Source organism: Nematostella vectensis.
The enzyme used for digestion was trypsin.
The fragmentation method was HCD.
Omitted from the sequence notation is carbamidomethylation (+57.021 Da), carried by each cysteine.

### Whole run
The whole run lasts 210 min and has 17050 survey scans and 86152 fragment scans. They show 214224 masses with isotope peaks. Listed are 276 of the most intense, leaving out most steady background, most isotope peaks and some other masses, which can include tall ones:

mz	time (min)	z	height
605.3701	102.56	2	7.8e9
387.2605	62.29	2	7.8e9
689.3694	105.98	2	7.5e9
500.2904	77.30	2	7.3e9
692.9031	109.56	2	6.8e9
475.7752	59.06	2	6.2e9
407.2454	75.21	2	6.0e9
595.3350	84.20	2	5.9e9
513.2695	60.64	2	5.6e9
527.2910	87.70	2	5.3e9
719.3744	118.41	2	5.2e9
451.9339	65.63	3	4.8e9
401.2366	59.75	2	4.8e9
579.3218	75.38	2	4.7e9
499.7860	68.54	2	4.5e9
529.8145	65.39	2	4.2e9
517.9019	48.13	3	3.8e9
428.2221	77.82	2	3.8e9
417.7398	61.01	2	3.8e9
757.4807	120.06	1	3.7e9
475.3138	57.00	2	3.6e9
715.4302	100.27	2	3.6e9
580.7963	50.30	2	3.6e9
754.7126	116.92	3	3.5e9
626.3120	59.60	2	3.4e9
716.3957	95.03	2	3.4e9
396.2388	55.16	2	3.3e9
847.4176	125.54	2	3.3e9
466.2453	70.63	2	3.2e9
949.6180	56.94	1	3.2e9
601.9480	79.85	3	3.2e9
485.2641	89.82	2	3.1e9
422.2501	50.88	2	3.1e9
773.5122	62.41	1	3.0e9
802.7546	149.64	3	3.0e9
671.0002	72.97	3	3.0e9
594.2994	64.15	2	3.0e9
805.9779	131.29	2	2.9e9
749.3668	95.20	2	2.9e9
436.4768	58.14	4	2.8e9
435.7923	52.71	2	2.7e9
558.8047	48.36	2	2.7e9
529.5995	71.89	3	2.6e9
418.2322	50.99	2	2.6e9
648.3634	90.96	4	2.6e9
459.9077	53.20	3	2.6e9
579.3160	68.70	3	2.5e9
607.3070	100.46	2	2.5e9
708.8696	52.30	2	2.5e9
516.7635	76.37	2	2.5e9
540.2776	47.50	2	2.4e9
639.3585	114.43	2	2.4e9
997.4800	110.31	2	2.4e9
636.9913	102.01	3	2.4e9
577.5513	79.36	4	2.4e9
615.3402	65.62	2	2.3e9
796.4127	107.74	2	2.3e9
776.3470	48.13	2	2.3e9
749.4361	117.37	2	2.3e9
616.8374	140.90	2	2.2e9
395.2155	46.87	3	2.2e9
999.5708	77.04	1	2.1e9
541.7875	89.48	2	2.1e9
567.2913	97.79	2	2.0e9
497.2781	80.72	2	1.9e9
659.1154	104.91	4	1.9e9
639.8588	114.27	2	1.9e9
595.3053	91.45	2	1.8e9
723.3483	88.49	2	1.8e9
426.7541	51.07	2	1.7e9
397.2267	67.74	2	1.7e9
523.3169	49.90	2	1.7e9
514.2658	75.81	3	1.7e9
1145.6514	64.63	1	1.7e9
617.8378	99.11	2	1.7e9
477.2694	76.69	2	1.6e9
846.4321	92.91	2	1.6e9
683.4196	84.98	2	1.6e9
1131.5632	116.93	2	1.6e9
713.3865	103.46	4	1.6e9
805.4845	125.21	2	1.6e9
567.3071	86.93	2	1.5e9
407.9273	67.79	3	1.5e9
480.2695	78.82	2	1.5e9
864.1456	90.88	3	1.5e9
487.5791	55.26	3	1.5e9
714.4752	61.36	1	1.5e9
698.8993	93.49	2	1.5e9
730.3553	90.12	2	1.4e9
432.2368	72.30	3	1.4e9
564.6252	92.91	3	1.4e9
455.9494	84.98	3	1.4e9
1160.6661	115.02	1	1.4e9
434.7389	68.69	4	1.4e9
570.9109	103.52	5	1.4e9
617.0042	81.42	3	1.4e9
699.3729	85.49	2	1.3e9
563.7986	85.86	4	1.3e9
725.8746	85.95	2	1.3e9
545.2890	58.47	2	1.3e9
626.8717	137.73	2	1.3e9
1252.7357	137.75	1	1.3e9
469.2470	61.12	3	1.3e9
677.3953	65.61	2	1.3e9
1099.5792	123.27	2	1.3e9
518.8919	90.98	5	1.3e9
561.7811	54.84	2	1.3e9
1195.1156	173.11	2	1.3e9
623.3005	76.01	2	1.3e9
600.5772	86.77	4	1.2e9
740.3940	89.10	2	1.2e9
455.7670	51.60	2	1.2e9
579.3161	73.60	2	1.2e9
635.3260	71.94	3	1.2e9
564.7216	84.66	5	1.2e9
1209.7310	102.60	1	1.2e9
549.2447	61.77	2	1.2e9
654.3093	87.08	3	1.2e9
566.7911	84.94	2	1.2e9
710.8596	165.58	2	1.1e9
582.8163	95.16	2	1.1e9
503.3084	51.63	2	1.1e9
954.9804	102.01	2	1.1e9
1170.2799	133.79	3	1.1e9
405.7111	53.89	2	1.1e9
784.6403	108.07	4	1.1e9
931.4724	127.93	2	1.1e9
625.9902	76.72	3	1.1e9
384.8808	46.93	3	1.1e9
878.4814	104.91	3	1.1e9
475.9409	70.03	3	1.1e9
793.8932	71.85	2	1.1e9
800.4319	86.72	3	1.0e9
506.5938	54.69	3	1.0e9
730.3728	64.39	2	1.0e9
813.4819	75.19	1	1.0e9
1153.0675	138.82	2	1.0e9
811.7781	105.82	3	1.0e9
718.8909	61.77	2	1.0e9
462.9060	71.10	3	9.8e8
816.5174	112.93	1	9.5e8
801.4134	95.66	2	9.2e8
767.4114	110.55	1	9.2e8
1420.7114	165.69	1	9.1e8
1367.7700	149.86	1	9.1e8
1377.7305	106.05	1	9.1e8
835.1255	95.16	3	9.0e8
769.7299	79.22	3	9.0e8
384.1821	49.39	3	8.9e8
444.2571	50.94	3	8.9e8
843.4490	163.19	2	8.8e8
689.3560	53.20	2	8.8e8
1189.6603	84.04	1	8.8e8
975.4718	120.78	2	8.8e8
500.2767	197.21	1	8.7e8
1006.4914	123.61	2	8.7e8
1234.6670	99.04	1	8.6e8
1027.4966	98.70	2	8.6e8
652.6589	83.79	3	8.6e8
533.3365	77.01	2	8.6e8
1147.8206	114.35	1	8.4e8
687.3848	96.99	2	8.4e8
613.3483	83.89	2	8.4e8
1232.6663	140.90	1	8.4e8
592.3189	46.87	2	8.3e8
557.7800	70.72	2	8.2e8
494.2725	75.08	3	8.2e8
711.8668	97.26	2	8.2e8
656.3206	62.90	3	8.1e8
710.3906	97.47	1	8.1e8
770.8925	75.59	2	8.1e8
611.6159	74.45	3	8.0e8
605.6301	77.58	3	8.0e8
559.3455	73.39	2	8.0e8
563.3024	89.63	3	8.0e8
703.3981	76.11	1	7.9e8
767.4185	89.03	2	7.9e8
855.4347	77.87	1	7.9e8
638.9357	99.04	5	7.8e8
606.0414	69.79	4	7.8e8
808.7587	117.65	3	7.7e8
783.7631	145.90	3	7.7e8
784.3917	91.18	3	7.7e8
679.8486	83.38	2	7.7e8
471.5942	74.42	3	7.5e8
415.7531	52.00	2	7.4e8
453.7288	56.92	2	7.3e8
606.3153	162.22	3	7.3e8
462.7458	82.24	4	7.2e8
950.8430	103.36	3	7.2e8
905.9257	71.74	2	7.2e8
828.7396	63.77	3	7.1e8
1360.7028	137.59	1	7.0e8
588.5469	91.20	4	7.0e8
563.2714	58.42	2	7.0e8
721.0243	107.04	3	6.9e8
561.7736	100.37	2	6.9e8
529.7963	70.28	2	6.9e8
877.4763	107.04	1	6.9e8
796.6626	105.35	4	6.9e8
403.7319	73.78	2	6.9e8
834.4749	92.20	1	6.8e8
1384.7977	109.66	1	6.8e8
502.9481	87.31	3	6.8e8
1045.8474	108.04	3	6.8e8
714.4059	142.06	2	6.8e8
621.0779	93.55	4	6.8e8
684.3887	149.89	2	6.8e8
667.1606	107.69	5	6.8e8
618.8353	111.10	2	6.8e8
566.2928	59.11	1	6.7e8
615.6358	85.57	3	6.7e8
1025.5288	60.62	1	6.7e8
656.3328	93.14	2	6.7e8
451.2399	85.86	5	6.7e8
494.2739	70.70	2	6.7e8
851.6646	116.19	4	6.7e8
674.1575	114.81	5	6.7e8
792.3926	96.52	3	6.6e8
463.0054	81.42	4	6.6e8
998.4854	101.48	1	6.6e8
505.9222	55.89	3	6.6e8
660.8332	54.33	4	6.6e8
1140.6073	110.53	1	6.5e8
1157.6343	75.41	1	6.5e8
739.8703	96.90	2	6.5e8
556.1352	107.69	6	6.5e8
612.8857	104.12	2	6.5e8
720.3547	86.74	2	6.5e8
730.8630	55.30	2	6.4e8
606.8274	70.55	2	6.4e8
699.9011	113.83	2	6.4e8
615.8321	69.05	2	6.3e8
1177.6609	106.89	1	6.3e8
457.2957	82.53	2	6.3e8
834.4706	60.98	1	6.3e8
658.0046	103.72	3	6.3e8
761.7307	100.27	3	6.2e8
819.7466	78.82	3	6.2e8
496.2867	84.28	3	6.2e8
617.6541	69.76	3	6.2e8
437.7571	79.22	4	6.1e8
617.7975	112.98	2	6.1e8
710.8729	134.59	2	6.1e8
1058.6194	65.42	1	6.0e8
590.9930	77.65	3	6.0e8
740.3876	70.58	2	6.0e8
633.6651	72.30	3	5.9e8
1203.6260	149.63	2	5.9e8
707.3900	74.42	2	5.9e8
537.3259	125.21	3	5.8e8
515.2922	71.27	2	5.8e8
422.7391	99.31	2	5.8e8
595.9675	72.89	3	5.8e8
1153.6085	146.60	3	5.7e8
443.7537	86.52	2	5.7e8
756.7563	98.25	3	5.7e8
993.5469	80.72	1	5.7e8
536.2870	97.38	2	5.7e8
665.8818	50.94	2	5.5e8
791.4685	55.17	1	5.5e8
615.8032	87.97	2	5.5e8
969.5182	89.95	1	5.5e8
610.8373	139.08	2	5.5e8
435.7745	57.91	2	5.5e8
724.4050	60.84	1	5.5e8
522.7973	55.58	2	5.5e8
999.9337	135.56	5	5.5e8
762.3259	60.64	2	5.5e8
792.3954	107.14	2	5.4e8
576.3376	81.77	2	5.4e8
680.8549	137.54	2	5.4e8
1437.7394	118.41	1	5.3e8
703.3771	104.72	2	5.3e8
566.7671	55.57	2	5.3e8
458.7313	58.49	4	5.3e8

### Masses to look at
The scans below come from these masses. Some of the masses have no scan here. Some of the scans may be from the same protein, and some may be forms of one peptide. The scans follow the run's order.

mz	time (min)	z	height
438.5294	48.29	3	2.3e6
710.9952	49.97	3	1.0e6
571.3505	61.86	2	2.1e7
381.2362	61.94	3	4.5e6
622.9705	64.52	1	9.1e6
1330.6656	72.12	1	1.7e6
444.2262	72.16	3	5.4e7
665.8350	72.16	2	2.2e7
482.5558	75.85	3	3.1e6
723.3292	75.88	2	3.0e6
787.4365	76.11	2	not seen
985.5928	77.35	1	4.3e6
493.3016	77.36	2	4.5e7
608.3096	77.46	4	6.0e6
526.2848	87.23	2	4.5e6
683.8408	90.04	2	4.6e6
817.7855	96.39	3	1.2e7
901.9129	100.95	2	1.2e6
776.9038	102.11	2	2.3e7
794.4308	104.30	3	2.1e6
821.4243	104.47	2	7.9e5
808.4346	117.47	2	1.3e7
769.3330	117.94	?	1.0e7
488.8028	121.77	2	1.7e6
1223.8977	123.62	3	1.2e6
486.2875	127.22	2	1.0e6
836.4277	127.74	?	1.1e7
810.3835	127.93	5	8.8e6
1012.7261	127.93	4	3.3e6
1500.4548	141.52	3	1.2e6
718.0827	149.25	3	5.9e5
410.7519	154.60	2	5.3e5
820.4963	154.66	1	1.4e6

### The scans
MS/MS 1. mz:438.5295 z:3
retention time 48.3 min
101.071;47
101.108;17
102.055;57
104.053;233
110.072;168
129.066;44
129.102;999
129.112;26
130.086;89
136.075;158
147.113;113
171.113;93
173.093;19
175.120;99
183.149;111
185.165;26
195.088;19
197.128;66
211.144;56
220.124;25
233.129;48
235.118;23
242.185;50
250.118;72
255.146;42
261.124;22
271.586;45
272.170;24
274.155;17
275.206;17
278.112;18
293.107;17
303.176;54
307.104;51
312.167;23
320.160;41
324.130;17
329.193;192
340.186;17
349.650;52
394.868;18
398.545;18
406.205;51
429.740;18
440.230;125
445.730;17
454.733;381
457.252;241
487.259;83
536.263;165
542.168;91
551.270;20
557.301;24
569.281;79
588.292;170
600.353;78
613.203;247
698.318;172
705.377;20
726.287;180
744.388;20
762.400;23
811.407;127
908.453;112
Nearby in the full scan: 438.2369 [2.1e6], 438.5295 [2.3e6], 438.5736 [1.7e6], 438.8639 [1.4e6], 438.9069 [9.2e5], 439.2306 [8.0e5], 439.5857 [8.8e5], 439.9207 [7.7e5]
Marked peaks:
- 175.120: y1+ +R
- 272.170: y2+ +P
- 329.193: y3+ +G
- 457.252: y4+ +Q
- 588.292: y5+ +M
- 542.168: b4+
- 271.586: b4++
- 613.203: b5+ +A
- 307.104: b5++
- 726.287: b6+ +I
- 255.146: y2-NH3+
- 312.167: y3-NH3+
- 324.130: internal-HDA
- 101.071: immonium Q
- 102.055: immonium E
- 104.053: immonium M
- 110.072: immonium H
- 129.112: immonium R
Plausible peptides:
* CEHDAIMQGPR [0.99]
Apparently also in the isolation window: LKYPLEEHQR (3+, m/z 438.24): b2+ 242.185, y2+ 303.176, y4+ 569.281, y5+ 698.318, y6+ 811.407, y7+ 908.453

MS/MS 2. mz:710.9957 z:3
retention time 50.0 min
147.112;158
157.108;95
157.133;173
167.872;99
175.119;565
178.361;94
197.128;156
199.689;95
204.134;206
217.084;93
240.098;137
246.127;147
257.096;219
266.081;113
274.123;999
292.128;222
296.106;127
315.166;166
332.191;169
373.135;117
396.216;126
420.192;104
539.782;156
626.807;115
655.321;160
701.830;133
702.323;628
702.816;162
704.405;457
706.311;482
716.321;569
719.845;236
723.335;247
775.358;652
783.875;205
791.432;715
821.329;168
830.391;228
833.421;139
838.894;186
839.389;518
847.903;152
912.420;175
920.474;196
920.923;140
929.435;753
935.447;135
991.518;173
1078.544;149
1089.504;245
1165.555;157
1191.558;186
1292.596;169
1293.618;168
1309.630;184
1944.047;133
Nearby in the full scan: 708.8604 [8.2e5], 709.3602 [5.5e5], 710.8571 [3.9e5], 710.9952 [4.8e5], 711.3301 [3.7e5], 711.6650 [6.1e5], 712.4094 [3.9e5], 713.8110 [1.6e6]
Marked peaks:
- 175.119: y1+ +R
- 704.405: y7+
- 791.432: y8+ +S
- 396.216: y8++
- 920.474: y9+ +E
- 991.518: y10+ +A
- 1078.544: y11+ +S
- 539.782: y11++
- 626.807: y13++ +SS
- 1309.630: y14+ +G
- 655.321: y14++
- 719.845: y15++ +E
- 783.875: y16++ +Q
- 847.903: y17++ +Q
- 929.435: y18++ +Y
- 274.123: b2+ +LC
- 157.108: y1-H2O+
- 1292.596: y14-NH3+
- 775.358: y16-NH3++
- 838.894: y17-H2O++
- 839.389: y17-NH3++
- 920.923: y18-NH3++
- 246.127: a2+
- 217.084: internal-ES
- 292.128: internal-YQ
Plausible peptides:
* LCYQQEGSSSAESGGSSLKR [0.99]

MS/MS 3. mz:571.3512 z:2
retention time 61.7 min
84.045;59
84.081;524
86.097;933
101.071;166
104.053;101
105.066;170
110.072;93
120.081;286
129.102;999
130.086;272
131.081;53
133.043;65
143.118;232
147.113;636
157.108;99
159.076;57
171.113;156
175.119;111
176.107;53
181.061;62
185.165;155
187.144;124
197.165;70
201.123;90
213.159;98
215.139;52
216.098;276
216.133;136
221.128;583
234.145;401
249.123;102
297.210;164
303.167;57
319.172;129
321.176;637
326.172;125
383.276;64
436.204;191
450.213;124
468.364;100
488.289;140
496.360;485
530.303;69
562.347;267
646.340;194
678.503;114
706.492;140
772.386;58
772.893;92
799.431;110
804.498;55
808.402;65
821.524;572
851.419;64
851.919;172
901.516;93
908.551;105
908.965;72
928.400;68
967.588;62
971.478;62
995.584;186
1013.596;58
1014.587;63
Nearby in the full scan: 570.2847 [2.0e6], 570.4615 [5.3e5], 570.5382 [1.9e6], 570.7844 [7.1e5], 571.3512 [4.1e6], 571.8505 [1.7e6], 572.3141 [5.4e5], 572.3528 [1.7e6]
Marked peaks:
- 147.113: y1+ +K
- 234.145: y2+ +S
- 321.176: y3+ +S
- 436.204: y4+ +D
- 646.340: y6+ +PI
- 383.276: b3+ +RIL
- 496.360: b4+ +L
- 297.210: b5++ +P
- 706.492: b6+ +I
- 821.524: b7+ +D
- 908.551: b8+ +S
- 995.584: b9+ +S
- 129.102: y1-H2O+
- 130.086: y1-NH3+
- 216.133: y2-H2O+
- 303.167: y3-H2O+
- 967.588: y9-H2O+
- 804.498: b7-NH3+
- 468.364: a4+
- 678.503: a6+
- 562.347: parent-H2O++
- 326.172: internal-PID
- 84.081: immonium K-NH3
- 86.097: immonium L/I
Plausible peptides:
* RILLPIDSSK [0.99]

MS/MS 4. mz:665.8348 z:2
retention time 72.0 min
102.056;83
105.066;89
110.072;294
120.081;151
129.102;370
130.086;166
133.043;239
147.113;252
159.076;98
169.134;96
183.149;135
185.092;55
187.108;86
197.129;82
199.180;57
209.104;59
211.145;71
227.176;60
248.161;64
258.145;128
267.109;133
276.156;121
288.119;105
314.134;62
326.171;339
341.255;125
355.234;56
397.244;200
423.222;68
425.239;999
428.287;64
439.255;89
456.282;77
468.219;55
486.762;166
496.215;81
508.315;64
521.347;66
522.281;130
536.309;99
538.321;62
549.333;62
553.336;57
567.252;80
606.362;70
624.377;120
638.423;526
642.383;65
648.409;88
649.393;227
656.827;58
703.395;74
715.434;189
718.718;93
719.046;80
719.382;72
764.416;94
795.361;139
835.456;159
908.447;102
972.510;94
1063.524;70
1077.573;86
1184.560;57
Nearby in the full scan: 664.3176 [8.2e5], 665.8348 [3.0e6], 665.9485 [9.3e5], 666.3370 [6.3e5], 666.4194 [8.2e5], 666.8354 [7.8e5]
Marked peaks:
- 147.113: y1+ +K
- 276.156: y2+ +E
- 423.222: y3+ +F
- 536.309: y4+ +L
- 764.416: y6+ +LD
- 835.456: y7+ +A
- 972.510: y8+ +H
- 486.762: y8++
- 522.281: y9++ +A
- 159.076: b2+ +TG
- 288.119: b3+ +E
- 496.215: b5+ +AH
- 567.252: b6+ +A
- 795.361: b8+ +LD
- 908.447: b9+ +L
- 1184.560: b11+ +FE
- 129.102: y1-H2O+
- 130.086: y1-NH3+
- 258.145: y2-H2O+
- 468.219: a5+
- 656.827: parent-H2O++
- 102.056: immonium E
- 110.072: immonium H
- 120.081: immonium F
Plausible peptides:
* TGEAHALDLFEK [0.99]

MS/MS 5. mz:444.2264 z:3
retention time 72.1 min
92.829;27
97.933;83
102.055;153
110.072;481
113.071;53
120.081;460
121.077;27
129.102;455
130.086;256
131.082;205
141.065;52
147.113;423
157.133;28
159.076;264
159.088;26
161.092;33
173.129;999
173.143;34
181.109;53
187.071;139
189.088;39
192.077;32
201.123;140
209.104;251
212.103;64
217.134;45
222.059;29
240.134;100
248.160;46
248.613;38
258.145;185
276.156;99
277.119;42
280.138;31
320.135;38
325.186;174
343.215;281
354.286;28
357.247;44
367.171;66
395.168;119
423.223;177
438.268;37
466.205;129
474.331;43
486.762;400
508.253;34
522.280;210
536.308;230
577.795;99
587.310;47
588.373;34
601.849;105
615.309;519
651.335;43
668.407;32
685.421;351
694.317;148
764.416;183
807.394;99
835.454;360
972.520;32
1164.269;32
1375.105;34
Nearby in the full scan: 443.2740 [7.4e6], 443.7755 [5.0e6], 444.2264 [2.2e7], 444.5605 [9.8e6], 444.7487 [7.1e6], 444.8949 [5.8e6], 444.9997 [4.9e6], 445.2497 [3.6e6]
Same neutral mass as scan 4, at another charge and at about the same time. The peaks in common include scan 4's y2+, y3+, y4+, y6+, y7+, y8+, y8++ and y9++.
Marked peaks:
- 147.113: y1+ +K
- 276.156: y2+ +E
- 423.223: y3+ +F
- 536.308: y4+ +L
- 651.335: y5+ +D
- 764.416: y6+ +L
- 835.454: y7+ +A
- 972.520: y8+ +H
- 486.762: y8++
- 522.280: y9++ +A
- 615.309: y11++ +GE
- 159.076: b2+ +TG
- 248.613: b5++ +EAH
- 129.102: y1-H2O+
- 130.086: y1-NH3+
- 258.145: y2-H2O+
- 577.795: y10-H2O++
- 141.065: b2-H2O+
- 131.082: a2+
- 181.109: internal-AH-CO
- 187.071: internal-GE
- 209.104: internal-AH
- 277.119: internal-FE
- 280.138: internal-AHA
- 395.168: internal-GEAH
- 102.055: immonium E
- 110.072: immonium H
- 120.081: immonium F
Plausible peptides:
* TGEAHALDLFEK [0.99]

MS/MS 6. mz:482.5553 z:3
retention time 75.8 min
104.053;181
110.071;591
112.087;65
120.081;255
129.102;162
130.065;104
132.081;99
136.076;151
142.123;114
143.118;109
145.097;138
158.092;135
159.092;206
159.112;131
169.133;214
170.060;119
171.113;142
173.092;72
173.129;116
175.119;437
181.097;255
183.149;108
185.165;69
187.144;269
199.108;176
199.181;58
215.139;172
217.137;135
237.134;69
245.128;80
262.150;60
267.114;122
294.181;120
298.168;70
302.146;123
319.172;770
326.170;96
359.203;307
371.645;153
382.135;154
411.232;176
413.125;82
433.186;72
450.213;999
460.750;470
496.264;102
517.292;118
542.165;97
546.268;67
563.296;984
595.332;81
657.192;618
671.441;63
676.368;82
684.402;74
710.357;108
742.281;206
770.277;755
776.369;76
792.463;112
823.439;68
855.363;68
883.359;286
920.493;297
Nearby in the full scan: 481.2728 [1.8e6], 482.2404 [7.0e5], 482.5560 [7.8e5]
Marked peaks:
- 175.119: y1+ +R
- 262.150: y2+ +S
- 319.172: y3+ +G
- 450.213: y4+ +M
- 563.296: y5+ +L
- 382.135: b3+ +DEH
- 542.165: b4+ +C
- 657.192: b5+ +D
- 770.277: b6+ +L
- 883.359: b7+ +I
- 158.092: y1-NH3+
- 302.146: y3-NH3+
- 433.186: y4-NH3+
- 546.268: y5-NH3+
- 742.281: a6+
- 855.363: a7+
- 413.125: internal-HCD
- 104.053: immonium M
- 110.071: immonium H
- 112.087: immonium R-NH3
Plausible peptides:
* DEHCDLILMGSR [0.99]
Apparently also in the isolation window: LTPTLPLDVHPSR (3+, m/z 482.61): b2+ 215.139, y3+ 359.203, y4+ 496.264, y5+ 595.332, y6+ 710.357, y7+ 823.439, y8+ 920.493

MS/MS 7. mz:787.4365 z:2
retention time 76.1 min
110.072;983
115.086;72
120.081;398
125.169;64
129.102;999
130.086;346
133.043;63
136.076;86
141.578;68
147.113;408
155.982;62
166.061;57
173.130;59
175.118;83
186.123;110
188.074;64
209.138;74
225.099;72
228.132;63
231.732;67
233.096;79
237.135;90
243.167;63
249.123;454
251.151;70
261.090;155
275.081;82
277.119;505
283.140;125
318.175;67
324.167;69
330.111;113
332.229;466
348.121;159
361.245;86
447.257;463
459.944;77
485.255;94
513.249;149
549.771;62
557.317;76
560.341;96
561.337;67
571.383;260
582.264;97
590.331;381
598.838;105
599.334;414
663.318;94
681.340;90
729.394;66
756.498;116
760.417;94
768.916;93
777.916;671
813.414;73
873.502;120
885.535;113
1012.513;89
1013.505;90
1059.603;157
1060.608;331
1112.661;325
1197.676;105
Marked peaks:
- 147.113: y1+ +K
- 361.245: y3+ +TI
- 571.383: y5+ +PI
- 756.498: y7+ +GK
- 885.535: y8+ +E
- 1112.661: y10+ +NI
- 261.090: b2+ +ME
- 348.121: b3+ +S
- 129.102: y1-H2O+
- 130.086: y1-NH3+
- 243.167: y2-NH3+
- 330.111: b3-H2O+
- 233.096: a2+
Plausible peptides:
* MESINIEGKPITIK isolated at M+1 [0.99]

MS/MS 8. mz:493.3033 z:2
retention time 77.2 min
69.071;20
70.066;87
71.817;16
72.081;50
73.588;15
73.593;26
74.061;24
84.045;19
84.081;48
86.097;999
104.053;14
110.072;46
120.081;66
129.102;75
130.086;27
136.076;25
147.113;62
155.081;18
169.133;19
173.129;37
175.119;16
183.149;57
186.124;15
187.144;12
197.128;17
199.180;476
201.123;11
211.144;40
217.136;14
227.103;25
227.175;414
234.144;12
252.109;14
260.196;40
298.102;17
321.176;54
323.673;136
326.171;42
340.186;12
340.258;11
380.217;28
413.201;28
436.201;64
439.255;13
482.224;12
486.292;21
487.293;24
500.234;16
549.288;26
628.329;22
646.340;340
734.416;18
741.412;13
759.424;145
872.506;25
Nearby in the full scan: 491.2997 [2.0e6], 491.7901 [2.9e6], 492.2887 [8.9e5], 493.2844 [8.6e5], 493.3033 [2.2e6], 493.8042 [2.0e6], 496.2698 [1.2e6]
Against scan 3, the neutral mass is about 156.10 Da lighter. Shared peaks include that scan's y1+, y2+, y3+, y4+ and y6+. Moved by the same mass: that scan's b3+ to 227.175 (b2+ here), b4+ to 340.258 (b3+ here).
Marked peaks:
- 147.113: y1+ +K
- 234.144: y2+ +S
- 321.176: y3+ +S
- 436.201: y4+ +D
- 549.288: y5+ +I
- 646.340: y6+ +P
- 323.673: y6++
- 759.424: y7+ +L
- 380.217: y7++
- 872.506: y8+ +L
- 227.175: b2+ +IL
- 340.258: b3+ +L
- 129.102: y1-H2O+
- 130.086: y1-NH3+
- 628.329: y6-H2O+
- 741.412: y7-H2O+
- 199.180: a2+
- 183.149: internal-LP-CO
- 211.144: internal-LP
- 326.171: internal-PID
- 413.201: internal-PIDS
- 439.255: internal-LPID
- 500.234: internal-PIDSS
- 70.066: immonium P
- 84.081: immonium K-NH3
- 86.097: immonium L/I
Plausible peptides:
* ILLPIDSSK [0.90]

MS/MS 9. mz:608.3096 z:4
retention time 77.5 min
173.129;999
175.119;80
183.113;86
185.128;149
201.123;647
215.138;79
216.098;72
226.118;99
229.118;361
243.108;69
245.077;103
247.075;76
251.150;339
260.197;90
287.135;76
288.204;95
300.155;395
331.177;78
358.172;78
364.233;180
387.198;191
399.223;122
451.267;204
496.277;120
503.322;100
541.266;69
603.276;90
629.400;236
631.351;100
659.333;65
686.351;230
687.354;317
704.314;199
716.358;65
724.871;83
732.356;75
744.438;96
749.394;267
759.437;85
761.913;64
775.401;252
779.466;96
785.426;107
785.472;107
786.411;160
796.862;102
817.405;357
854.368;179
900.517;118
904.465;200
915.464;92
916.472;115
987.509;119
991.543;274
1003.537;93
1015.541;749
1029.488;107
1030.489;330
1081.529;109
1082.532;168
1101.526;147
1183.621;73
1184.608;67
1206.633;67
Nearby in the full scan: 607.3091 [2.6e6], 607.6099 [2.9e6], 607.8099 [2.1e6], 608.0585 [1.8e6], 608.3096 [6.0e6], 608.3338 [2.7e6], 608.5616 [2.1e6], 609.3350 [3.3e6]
Marked peaks:
- 260.197: y2+ +IK
- 503.322: y4+ +DK
- 779.466: y6+ +YL
- 991.543: y8+ +PD
- 496.277: y8++
- 1206.633: y10+ +NT
- 724.871: y12++ +NQ
- 775.401: y13++ +T
- 251.150: b2+ +LH
- 364.233: b3+ +I
- 451.267: b4+ +S
- 749.394: b7+ +PSN
- 659.333: y11-NH3++
- 716.358: y12-NH3++
- 1081.529: y19-NH3++
- 732.356: internal-PDYLDK
Plausible peptides:
* LHISPSNMTNQNTPDYLDKIK isolated at M+1 [0.99]

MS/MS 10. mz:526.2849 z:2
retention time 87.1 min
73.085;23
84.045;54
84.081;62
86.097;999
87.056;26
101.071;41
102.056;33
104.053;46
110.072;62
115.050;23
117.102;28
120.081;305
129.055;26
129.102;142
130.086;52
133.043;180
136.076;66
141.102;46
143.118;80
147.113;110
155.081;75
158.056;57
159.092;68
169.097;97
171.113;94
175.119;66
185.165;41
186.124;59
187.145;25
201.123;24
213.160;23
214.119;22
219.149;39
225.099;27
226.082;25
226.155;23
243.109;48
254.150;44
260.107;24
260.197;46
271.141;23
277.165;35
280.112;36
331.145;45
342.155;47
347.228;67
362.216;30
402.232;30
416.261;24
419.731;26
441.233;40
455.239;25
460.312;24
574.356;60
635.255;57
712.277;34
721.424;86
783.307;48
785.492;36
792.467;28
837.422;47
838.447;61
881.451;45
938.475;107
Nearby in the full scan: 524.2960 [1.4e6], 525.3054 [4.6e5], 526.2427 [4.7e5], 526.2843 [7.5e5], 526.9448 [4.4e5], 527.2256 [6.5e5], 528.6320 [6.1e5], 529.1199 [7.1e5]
Marked peaks:
- 147.113: y1+ +K
- 260.197: y2+ +L
- 347.228: y3+ +S
- 460.312: y4+ +L
- 574.356: y5+ +N
- 721.424: y6+ +F
- 881.451: y7+ +C
- 441.233: y7++
- 938.475: y8+ +G
- 171.113: b2+ +LG
- 331.145: b3+ +C
- 129.102: y1-H2O+
- 130.086: y1-NH3+
- 143.118: a2+
- 201.123: internal-LS
- 84.081: immonium K-NH3
- 86.097: immonium L/I
- 87.056: immonium N
- 120.081: immonium F
- 133.043: immonium C(cam)
Plausible peptides:
* LGCFNLSLK [0.99]

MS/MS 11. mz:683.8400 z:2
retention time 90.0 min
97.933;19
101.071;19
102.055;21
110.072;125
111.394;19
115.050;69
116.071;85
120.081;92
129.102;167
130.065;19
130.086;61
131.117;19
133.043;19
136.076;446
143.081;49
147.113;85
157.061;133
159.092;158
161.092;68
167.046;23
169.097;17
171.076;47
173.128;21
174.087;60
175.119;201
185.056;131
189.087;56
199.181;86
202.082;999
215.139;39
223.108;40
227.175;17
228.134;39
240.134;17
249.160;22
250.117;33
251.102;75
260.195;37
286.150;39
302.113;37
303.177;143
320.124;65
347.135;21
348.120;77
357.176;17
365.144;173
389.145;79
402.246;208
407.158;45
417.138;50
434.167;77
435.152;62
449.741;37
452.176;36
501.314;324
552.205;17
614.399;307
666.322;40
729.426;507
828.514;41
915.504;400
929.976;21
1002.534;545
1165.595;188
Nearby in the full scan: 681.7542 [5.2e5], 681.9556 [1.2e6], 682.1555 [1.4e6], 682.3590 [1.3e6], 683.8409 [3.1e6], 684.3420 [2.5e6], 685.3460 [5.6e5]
Marked peaks:
- 175.119: y1+ +R
- 303.177: y2+ +Q
- 402.246: y3+ +V
- 501.314: y4+ +V
- 614.399: y5+ +I
- 729.426: y6+ +D
- 915.504: y7+ +W
- 1002.534: y8+ +S
- 1165.595: y9+ +Y
- 202.082: b2+ +SN
- 365.144: b3+ +Y
- 452.176: b4+ +S
- 286.150: y2-NH3+
- 449.741: y7-NH3++
- 185.056: b2-NH3+
- 347.135: b3-H2O+
- 348.120: b3-NH3+
- 434.167: b4-H2O+
- 435.152: b4-NH3+
- 174.087: a2+
- 223.108: internal-YS-CO
- 228.134: internal-VQ
- 251.102: internal-YS
- 302.113: internal-WD
- 389.145: internal-SWD
- 552.205: internal-YSWD
- 101.071: immonium Q
- 136.076: immonium Y
- 159.092: immonium W
Plausible peptides:
* SNYSWDIVVQR [0.99]

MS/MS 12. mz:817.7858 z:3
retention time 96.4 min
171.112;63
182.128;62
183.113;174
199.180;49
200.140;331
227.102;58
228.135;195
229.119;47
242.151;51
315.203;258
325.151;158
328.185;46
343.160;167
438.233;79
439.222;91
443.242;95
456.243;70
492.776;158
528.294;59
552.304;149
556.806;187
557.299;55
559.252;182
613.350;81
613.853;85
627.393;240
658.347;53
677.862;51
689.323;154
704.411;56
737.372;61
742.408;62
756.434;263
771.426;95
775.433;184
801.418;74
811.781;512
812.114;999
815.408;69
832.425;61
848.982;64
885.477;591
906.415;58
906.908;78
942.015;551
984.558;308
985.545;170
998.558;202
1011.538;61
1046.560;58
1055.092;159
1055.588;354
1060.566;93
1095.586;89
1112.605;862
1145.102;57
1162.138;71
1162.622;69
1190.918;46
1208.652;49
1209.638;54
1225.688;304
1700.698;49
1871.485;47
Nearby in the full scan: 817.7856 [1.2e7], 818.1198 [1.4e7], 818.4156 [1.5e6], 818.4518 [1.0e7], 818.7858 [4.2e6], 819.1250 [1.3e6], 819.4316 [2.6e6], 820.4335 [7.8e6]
Marked peaks: no ion series assigned
Plausible peptides: none found

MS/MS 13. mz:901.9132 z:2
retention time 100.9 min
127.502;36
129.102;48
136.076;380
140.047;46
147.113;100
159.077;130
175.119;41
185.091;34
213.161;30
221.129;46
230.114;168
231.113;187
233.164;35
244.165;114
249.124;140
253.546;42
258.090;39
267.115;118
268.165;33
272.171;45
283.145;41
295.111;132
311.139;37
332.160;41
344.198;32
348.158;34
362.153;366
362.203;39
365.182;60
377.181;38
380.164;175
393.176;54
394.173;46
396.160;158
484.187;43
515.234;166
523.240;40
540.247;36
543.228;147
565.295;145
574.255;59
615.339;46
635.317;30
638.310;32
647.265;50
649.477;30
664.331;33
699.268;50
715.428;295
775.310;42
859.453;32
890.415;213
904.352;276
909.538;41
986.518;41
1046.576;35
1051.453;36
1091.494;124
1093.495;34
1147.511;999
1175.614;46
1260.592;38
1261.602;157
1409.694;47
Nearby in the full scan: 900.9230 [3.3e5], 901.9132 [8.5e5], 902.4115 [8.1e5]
Marked peaks:
- 147.113: y1+ +K
- 244.165: y2+ +P
- 664.331: y6+
- 1147.511: y10+
- 574.255: y10++
- 1260.592: y11+ +I
- 249.124: b2+ +FT
- 380.164: b3+ +M
- 543.228: b4+ +Y
- 129.102: y1-H2O+
- 231.113: b2-H2O+
- 362.153: b3-H2O+
- 221.129: a2+
- 515.234: a4+
- 258.090: internal-PC
- 267.115: internal-MY-CO
- 295.111: internal-MY
- 396.160: internal-TMY
- 484.187: internal-PCPE
- 647.265: internal-PEGYAE
- 136.076: immonium Y
Plausible peptides:
* FTMYIPCPEGYAEPK [0.99]

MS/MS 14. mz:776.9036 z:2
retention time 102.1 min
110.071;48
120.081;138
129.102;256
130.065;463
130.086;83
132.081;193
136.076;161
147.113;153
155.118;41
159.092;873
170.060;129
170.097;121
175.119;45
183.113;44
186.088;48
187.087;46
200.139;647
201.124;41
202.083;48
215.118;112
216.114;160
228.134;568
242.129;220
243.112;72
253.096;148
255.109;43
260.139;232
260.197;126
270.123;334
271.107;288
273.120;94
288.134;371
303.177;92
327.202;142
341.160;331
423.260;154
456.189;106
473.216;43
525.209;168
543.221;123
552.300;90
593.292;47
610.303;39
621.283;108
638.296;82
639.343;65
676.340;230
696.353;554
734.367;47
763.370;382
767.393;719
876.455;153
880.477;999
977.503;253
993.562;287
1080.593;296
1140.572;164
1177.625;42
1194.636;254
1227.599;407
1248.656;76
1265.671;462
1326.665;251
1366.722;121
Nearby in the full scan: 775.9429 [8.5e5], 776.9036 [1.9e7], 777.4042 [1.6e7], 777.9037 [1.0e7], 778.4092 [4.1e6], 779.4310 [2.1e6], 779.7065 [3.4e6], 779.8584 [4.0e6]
Marked peaks:
- 147.113: y1+ +K
- 260.197: y2+ +L
- 423.260: y3+ +Y
- 552.300: y4+ +E
- 696.353: y6+ +GS
- 767.393: y7+ +A
- 880.477: y8+ +L
- 993.562: y9+ +I
- 1080.593: y10+ +S
- 1194.636: y11+ +N
- 1265.671: y12+ +A
- 1366.722: y13+ +T
- 288.134: b2+ +WT
- 473.216: b4+ +AN
- 129.102: y1-H2O+
- 130.086: y1-NH3+
- 1248.656: y12-NH3+
- 270.123: b2-H2O+
- 341.160: b3-H2O+
- 456.189: b4-NH3+
- 543.221: b5-NH3+
- 260.139: a2+
- 183.113: internal-SI-H2O
- 186.088: internal-AN
- 201.124: internal-SI
- 202.083: internal-NS
- 255.109: internal-ANS-H2O
- 273.120: internal-ANS
- 136.076: immonium Y
- 159.092: immonium W
Plausible peptides:
* WTANSILAGSEYLK [0.99]
Apparently also in the isolation window: NIVSYTLSPFEQR (2+, m/z 777.40): y1+ 175.119, b2+ 228.134, y2+ 303.177, b3+ 327.202, y5+ 676.340, y6+ 763.370, y7+ 876.455, y8+ 977.503, y9+ 1140.572, y10+ 1227.599, y11+ 1326.665

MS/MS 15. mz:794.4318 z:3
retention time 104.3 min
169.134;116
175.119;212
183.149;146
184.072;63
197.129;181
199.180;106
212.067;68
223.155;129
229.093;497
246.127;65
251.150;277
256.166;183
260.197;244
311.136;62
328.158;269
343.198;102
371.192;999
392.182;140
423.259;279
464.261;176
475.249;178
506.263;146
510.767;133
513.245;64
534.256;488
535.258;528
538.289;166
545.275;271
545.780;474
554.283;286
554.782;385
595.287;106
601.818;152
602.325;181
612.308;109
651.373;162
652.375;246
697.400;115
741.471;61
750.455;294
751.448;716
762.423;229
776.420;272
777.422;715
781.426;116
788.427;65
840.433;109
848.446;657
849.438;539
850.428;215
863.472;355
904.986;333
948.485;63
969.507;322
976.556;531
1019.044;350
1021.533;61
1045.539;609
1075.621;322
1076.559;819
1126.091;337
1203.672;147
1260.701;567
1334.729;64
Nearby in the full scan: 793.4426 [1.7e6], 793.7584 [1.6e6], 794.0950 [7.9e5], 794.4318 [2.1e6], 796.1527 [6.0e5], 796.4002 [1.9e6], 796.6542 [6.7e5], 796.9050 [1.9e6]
Marked peaks:
- 175.119: y1+ +R
- 464.261: y4+ +AFA
- 948.485: y9+
- 1045.539: y10+ +P
- 251.150: b2+ +HL
- 697.400: b6+
- 475.249: b8++ +HD
- 510.767: b9++ +A
- 554.283: b10++ +S
- 545.275: b10-H2O++
- 601.818: b11-H2O++
- 223.155: a2+
- 545.780: b10-H2O++ 13C
- 554.782: b10++ 13C
- 602.325: b11-H2O++ 13C
Plausible peptides:
* HLIGYLHDASILPVVGNDAFAR isolated at M+3 [0.90]

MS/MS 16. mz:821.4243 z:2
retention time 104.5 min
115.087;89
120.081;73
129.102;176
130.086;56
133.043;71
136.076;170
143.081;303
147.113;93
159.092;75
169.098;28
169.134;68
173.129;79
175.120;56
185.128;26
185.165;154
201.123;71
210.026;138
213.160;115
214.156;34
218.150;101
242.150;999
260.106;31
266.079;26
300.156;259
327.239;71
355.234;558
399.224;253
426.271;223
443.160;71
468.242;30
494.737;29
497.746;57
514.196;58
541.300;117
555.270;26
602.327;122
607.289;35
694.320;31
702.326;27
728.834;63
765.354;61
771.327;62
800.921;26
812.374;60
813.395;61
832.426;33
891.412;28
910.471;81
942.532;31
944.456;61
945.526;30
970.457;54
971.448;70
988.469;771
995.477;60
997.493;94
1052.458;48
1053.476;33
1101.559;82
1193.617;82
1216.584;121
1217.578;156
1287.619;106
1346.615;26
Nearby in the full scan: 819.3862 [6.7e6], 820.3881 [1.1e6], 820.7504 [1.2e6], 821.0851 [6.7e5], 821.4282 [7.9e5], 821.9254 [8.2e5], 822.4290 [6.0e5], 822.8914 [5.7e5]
Marked peaks:
- 147.113: y1+ +K
- 218.150: y2+ +A
- 602.327: y6+
- 891.412: y9+ +SSD
- 988.469: y10+ +P
- 494.737: y10++
- 1101.559: y11+ +L
- 1216.584: y12+ +D
- 1287.619: y13+ +A
- 143.081: b1+ +(+43.01)-V
- 242.150: b2+ +V
- 355.234: b3+ +I
- 426.271: b4+ +A
- 541.300: b5+ +D
- 129.102: y1-H2O+
- 130.086: y1-NH3+
- 201.123: y2-NH3+
- 970.457: y10-H2O+
- 971.448: y10-NH3+
- 115.087: a1+
- 214.156: a2+
- 327.239: a3+
- 185.128: internal-IA
- 185.165: internal-VI-CO
- 213.160: internal-VI
- 300.156: internal-IAD
- 399.224: internal-VIAD
- 1217.578: y12+ 13C
Plausible peptides:
* (+43.01)-VVIADLPSSDGNNVAK [0.90]

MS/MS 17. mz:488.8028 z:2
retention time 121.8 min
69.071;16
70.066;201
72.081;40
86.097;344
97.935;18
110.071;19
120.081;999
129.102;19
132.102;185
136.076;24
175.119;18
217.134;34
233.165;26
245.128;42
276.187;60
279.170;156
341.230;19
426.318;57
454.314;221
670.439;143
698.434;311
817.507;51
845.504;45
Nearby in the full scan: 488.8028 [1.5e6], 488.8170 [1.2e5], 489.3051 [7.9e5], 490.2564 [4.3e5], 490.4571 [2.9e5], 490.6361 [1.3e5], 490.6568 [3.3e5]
Marked peaks:
- 132.102: y1+ +I
- 279.170: y2+ +F
- 341.230: b3+ +RAI
- 454.314: b4+ +I
- 276.187: b5++ +P
- 698.434: b6+ +F
- 845.504: b7+ +F
- 426.318: a4+
- 670.439: a6+
- 817.507: a7+
- 217.134: internal-PF-CO
- 245.128: internal-PF
- 70.066: immonium P
- 86.097: immonium L/I
- 120.081: immonium F
Plausible peptides:
* RAIIPFFI [0.99]

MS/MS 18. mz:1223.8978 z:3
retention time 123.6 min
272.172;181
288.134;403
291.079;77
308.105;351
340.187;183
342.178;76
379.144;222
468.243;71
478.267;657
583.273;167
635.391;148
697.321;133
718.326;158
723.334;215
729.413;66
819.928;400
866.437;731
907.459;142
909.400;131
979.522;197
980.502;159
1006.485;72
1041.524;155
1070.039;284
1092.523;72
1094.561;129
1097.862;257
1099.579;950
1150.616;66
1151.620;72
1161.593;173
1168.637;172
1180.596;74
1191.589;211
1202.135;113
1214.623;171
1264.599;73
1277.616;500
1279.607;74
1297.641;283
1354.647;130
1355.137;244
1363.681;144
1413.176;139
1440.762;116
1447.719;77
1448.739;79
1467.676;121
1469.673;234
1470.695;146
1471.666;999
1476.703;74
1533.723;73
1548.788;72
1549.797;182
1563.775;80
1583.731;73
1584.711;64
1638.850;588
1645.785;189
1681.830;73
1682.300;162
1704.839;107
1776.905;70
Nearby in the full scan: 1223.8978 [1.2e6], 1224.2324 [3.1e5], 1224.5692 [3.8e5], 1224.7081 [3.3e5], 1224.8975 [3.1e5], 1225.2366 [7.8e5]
Marked peaks:
- 478.267: y4+
- 866.437: y7+ +PYQ
- 979.522: y8+ +I
- 1094.561: y9+ +D
- 1440.762: y12+ +AFK
- 1638.850: y14+ +PT
- 819.928: y14++
- 1041.524: y18++
- 1070.039: y19++ +G
- 1191.589: y21++ +GW
- 1297.641: y23++ +PD
- 1354.647: y24++ +N
- 1645.785: y29++
- 308.105: b2+ +FC
- 379.144: b3+ +A
- 718.326: b6+ +PEI
- 1467.676: y26-NH3++
- 340.187: internal-PEI
- 468.243: internal-PEIQ
- 583.273: internal-PEIQD
- 697.321: internal-PEIQDN
- 1355.137: y24++ 13C
Plausible peptides:
* FCAPEIQDNPDGWGPCSVPTAFKDIPYQPFSK isolated at M+1 [0.85]

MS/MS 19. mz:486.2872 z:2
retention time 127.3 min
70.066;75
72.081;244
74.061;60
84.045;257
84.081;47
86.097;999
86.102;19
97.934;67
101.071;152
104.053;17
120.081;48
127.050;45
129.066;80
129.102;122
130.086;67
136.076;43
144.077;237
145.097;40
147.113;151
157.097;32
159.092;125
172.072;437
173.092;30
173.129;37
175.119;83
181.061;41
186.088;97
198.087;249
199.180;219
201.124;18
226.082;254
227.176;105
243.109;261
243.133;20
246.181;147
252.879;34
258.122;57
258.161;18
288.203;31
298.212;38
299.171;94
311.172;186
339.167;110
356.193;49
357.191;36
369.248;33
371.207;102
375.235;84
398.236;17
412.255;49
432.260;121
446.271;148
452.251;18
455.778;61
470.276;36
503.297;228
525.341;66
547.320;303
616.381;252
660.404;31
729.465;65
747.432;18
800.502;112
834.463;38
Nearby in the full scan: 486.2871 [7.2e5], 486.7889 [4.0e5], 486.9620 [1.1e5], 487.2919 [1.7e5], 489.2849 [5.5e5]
Marked peaks:
- 175.119: y1+ +R
- 616.381: y5+
- 729.465: y6+ +L
- 800.502: y7+ +A
- 172.072: b2+ +NG
- 243.109: b3+ +A
- 356.193: b4+ +L
- 226.082: b3-NH3+
- 339.167: b4-NH3+
- 144.077: a2+
- 129.066: internal-GA
- 173.129: internal-TV-CO
- 201.124: internal-TV
- 72.081: immonium V
- 74.061: immonium T
- 84.045: immonium Q-NH3
- 86.097: immonium L/I
- 101.071: immonium Q
Plausible peptides:
* NGALTVLQR [0.30]

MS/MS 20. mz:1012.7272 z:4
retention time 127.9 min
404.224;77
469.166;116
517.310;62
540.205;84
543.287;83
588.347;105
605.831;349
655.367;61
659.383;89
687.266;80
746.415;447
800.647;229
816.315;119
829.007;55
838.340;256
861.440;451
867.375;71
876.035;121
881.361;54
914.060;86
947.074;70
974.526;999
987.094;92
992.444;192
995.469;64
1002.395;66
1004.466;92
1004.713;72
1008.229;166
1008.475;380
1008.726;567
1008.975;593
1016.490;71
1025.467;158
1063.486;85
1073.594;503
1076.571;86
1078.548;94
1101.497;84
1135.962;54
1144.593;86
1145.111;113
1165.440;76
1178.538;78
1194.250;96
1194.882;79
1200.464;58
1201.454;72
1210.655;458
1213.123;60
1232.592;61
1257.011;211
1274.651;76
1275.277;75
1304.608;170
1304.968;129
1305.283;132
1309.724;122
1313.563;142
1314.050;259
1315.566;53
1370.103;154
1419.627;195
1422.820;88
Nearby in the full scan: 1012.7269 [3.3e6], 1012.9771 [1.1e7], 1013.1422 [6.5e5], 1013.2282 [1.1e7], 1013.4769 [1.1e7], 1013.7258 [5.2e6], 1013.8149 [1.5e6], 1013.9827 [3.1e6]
Marked peaks:
- 404.224: y3+ +QTR
- 517.310: y4+ +I
- 588.347: y5+ +A
- 659.383: y6+ +A
- 746.415: y7+ +S
- 861.440: y8+ +D
- 974.526: y9+ +L
- 1073.594: y10+ +V
- 1210.655: y11+ +H
- 605.831: y11++
- 1309.724: y12+ +V
- 655.367: y12++
- 1422.820: y13+ +L
- 1144.593: y20++
- 1213.123: y21++ +H
- 1275.277: y32+++
- 469.166: b4+
- 540.205: b5+ +A
- 687.266: b6+ +F
- 816.315: b7+ +E
- 1002.395: b8+ +W
- 1200.464: b19++
- 800.647: b19+++
- 1257.011: b20++ +L
- 838.340: b20+++
- 1313.563: b21++ +I
- 876.035: b21+++
- 1370.103: b22++ +L
- 1419.627: b23++ +V
- 992.444: b24+++ +H
- 1025.467: b25+++ +V
- 1101.497: b27+++ +LD
- 1008.229: parent-H2O++++
- 1008.475: parent-NH3++++
- 1008.726: parent-NH3++++ 13C
- 1008.975: parent-NH3++++ 13C2
Plausible peptides:
* HSEDAFEWYVNNMHHEEDELILVHVLDSAAIQTR [0.99]

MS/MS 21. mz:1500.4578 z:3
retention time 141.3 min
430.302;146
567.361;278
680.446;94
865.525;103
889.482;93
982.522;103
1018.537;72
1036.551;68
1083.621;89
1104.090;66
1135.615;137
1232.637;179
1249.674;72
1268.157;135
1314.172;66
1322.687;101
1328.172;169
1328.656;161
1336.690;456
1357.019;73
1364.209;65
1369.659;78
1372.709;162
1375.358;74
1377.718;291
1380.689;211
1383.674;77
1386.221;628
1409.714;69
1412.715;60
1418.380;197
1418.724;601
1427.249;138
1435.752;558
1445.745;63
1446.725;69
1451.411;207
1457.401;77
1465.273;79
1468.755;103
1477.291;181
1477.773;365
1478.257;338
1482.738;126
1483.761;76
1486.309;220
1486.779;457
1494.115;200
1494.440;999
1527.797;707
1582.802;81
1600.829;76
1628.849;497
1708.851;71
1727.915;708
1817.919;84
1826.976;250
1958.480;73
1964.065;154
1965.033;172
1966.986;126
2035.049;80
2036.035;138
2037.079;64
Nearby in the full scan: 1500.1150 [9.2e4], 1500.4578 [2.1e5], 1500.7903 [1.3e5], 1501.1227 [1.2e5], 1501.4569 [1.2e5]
Marked peaks: no ion series assigned
Plausible peptides: unassigned

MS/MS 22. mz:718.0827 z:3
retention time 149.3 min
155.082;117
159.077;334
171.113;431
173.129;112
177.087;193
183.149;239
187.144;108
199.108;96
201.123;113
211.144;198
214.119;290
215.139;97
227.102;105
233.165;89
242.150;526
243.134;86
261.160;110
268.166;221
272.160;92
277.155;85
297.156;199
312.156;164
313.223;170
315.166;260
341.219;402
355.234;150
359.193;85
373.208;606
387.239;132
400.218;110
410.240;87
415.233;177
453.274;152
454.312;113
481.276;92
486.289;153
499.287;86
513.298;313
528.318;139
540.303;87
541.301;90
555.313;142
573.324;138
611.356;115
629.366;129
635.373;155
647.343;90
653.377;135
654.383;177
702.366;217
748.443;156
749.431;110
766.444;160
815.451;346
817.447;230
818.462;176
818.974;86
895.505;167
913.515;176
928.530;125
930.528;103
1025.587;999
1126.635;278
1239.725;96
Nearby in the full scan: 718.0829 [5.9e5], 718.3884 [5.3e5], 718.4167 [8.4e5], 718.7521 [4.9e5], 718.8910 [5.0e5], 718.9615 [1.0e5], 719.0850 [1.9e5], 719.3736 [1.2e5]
Marked peaks:
- 373.208: y3+ +PEK
- 486.289: y4+ +L
- 573.324: y5+ +S
- 702.366: y6+ +E
- 815.451: y7+ +L
- 928.530: y8+ +L
- 1025.587: y9+ +P
- 513.298: y9++
- 1126.635: y10+ +T
- 1239.725: y11+ +L
- 214.119: b2+ +VN
- 315.166: b3+ +T
- 499.287: b5+ +IA
- 766.444: b8+ +PGL
- 913.515: b9+ +F
- 555.313: y5-H2O+
- 611.356: y11-H2O++
- 297.156: b3-H2O+
- 410.240: b4-H2O+
- 481.276: b5-H2O+
- 895.505: b9-H2O+
- 155.082: internal-PG
- 171.113: internal-GL
- 173.129: internal-SL-CO
- 183.149: internal-PL-CO
- 187.144: internal-TI-CO
- 199.108: internal-TP
- 201.123: internal-SL
- 211.144: internal-PL
- 215.139: internal-TI
- 227.102: internal-PE
- 233.165: internal-LF-CO
- 243.134: internal-LE
- 261.160: internal-LF
- 268.166: internal-PGL
- 400.218: internal-NTIA
- 415.233: internal-PGLF
- 453.274: internal-PLLE
- 528.318: internal-PGLFL
- 540.303: internal-PLLES
- 629.366: internal-PGLFLT
Plausible peptides:
* VNTIAPGLFLTPLLESLPEK [0.99]

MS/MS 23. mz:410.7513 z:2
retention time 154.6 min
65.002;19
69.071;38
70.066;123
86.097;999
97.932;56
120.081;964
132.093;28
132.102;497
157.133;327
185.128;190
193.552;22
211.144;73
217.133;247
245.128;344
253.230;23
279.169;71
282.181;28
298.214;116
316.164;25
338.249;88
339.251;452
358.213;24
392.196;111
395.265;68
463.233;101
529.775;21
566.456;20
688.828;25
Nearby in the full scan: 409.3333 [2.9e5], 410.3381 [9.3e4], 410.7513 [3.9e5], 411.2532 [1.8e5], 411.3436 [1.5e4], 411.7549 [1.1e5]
Relative to scan 17, this peptide measures about 156.10 Da lighter. Shared peaks include scan 17's y1+ and y2+. Shifted by that mass: that scan's b3+ to 185.128 (b2+ here), b4+ to 298.214 (b3+ here).
Marked peaks:
- 132.102: y1+ +I
- 279.169: y2+ +F
- 185.128: b2+ +AI
- 298.214: b3+ +I
- 395.265: b4+ +P
- 157.133: a2+
- 211.144: internal-IP
- 217.133: internal-PF-CO
- 245.128: internal-PF
- 358.213: internal-IPF
- 392.196: internal-PFF
- 70.066: immonium P
- 86.097: immonium L/I
- 120.081: immonium F
Plausible peptides:
* AIIPFFI [0.90]
* AILPFFI [0.05]

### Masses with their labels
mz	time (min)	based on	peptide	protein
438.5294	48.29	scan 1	CEHDAIMQGPR	v1g235689
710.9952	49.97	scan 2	LCYQQEGSSSAESGGSSLKR	Cleavage and polyadenylation specificity factor subunit 1 (A7SP44)
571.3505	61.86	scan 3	RILLPIDSSK	UspA domain-containing protein (A7RRQ2)
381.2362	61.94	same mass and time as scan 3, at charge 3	RILLPIDSSK	UspA domain-containing protein (A7RRQ2)
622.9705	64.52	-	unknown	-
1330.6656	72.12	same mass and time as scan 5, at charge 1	TGEAHALDLFEK	3-hydroxyacyl-CoA dehydrogenase type-2 (A7RVM2)
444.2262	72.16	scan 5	TGEAHALDLFEK	3-hydroxyacyl-CoA dehydrogenase type-2 (A7RVM2)
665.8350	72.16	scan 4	TGEAHALDLFEK	3-hydroxyacyl-CoA dehydrogenase type-2 (A7RVM2)
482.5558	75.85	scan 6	DEHCDLILMGSR	UspA domain-containing protein (A7RRQ2)
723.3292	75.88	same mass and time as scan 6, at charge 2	DEHCDLILMGSR	UspA domain-containing protein (A7RRQ2)
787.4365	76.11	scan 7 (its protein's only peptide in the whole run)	MESINIEGKPITIK isolated at M+1	Fe2OG dioxygenase domain-containing protein (A7RHU1) (rests on one peptide)
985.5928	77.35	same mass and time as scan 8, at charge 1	ILLPIDSSK	UspA domain-containing protein (A7RRQ2)
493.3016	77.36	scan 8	ILLPIDSSK	UspA domain-containing protein (A7RRQ2)
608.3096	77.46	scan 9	LHISPSNMTNQNTPDYLDKIK isolated at M+1	histone deacetylase (A7RFA3)
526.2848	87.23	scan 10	LGCFNLSLK	histone deacetylase (A7RFA3)
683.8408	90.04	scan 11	SNYSWDIVVQR	v1g235689
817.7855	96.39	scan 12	unknown	-
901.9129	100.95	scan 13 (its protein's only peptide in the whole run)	FTMYIPCPEGYAEPK	Bardet-Biedl syndrome 2 protein homolog (A7S9V7) (rests on one peptide)
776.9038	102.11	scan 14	WTANSILAGSEYLK	v1g235689
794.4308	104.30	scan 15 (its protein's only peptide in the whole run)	HLIGYLHDASILPVVGNDAFAR isolated at M+3	psmg2 (rests on one peptide)
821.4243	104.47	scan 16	(+43.01)-VVIADLPSSDGNNVAK	3-hydroxyacyl-CoA dehydrogenase type-2 (A7RVM2)
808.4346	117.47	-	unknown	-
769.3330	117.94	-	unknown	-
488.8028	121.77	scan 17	RAIIPFFI	3-oxo-5-alpha-steroid 4-dehydrogenase C-terminal domain-containing protein (A7T5V1)
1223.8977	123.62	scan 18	FCAPEIQDNPDGWGPCSVPTAFKDIPYQPFSK isolated at M+1	v1g235689
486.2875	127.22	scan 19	NGALTVLQR (only a guess)	Cleavage and polyadenylation specificity factor subunit 1 (A7SP44), if the peptide is right
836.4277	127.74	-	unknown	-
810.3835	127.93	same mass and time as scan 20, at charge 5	HSEDAFEWYVNNMHHEEDELILVHVLDSAAIQTR	UspA domain-containing protein (A7RRQ2)
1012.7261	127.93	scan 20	HSEDAFEWYVNNMHHEEDELILVHVLDSAAIQTR	UspA domain-containing protein (A7RRQ2)
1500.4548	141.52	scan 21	unknown	-
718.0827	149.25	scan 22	VNTIAPGLFLTPLLESLPEK	3-hydroxyacyl-CoA dehydrogenase type-2 (A7RVM2)
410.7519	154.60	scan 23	AIIPFFI	3-oxo-5-alpha-steroid 4-dehydrogenase C-terminal domain-containing protein (A7T5V1)
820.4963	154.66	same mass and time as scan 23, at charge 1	AIIPFFI	3-oxo-5-alpha-steroid 4-dehydrogenase C-terminal domain-containing protein (A7T5V1)

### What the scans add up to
- Scans 1, 11, 14 and 18: 4 peptides of Eukaryotic translation initiation factor 3 subunit D (v1g235689, A7SMR1). These scans cover residues 7-38, 270-280, 382-392 and 441-454 of its 563 residues.
- Scans 3, 6, 8 and 20: 4 peptides of UspA domain-containing protein (NEMVEDRAFT_v1g236573, A7RRQ2). These scans cover residues 11-54 and 113-124 of its 155 residues.
- Scans 4, 5, 16 and 22: 3 peptides of 3-hydroxyacyl-CoA dehydrogenase type-2 (NEMVEDRAFT_v1g163220, A7RVM2). These scans cover residues 36-51, 103-114 and 191-210 of its 259 residues.
- Scans 9 and 10: 2 peptides of histone deacetylase (NEMVEDRAFT_v1g79092, A7RFA3). These scans cover residues 272-280 and 344-364 of its 442 residues.
- Scans 17 and 23: 2 peptides of 3-oxo-5-alpha-steroid 4-dehydrogenase C-terminal domain-containing protein (NEMVEDRAFT_v1g147144, A7T5V1). These scans cover residues 227-234 of its 234 residues.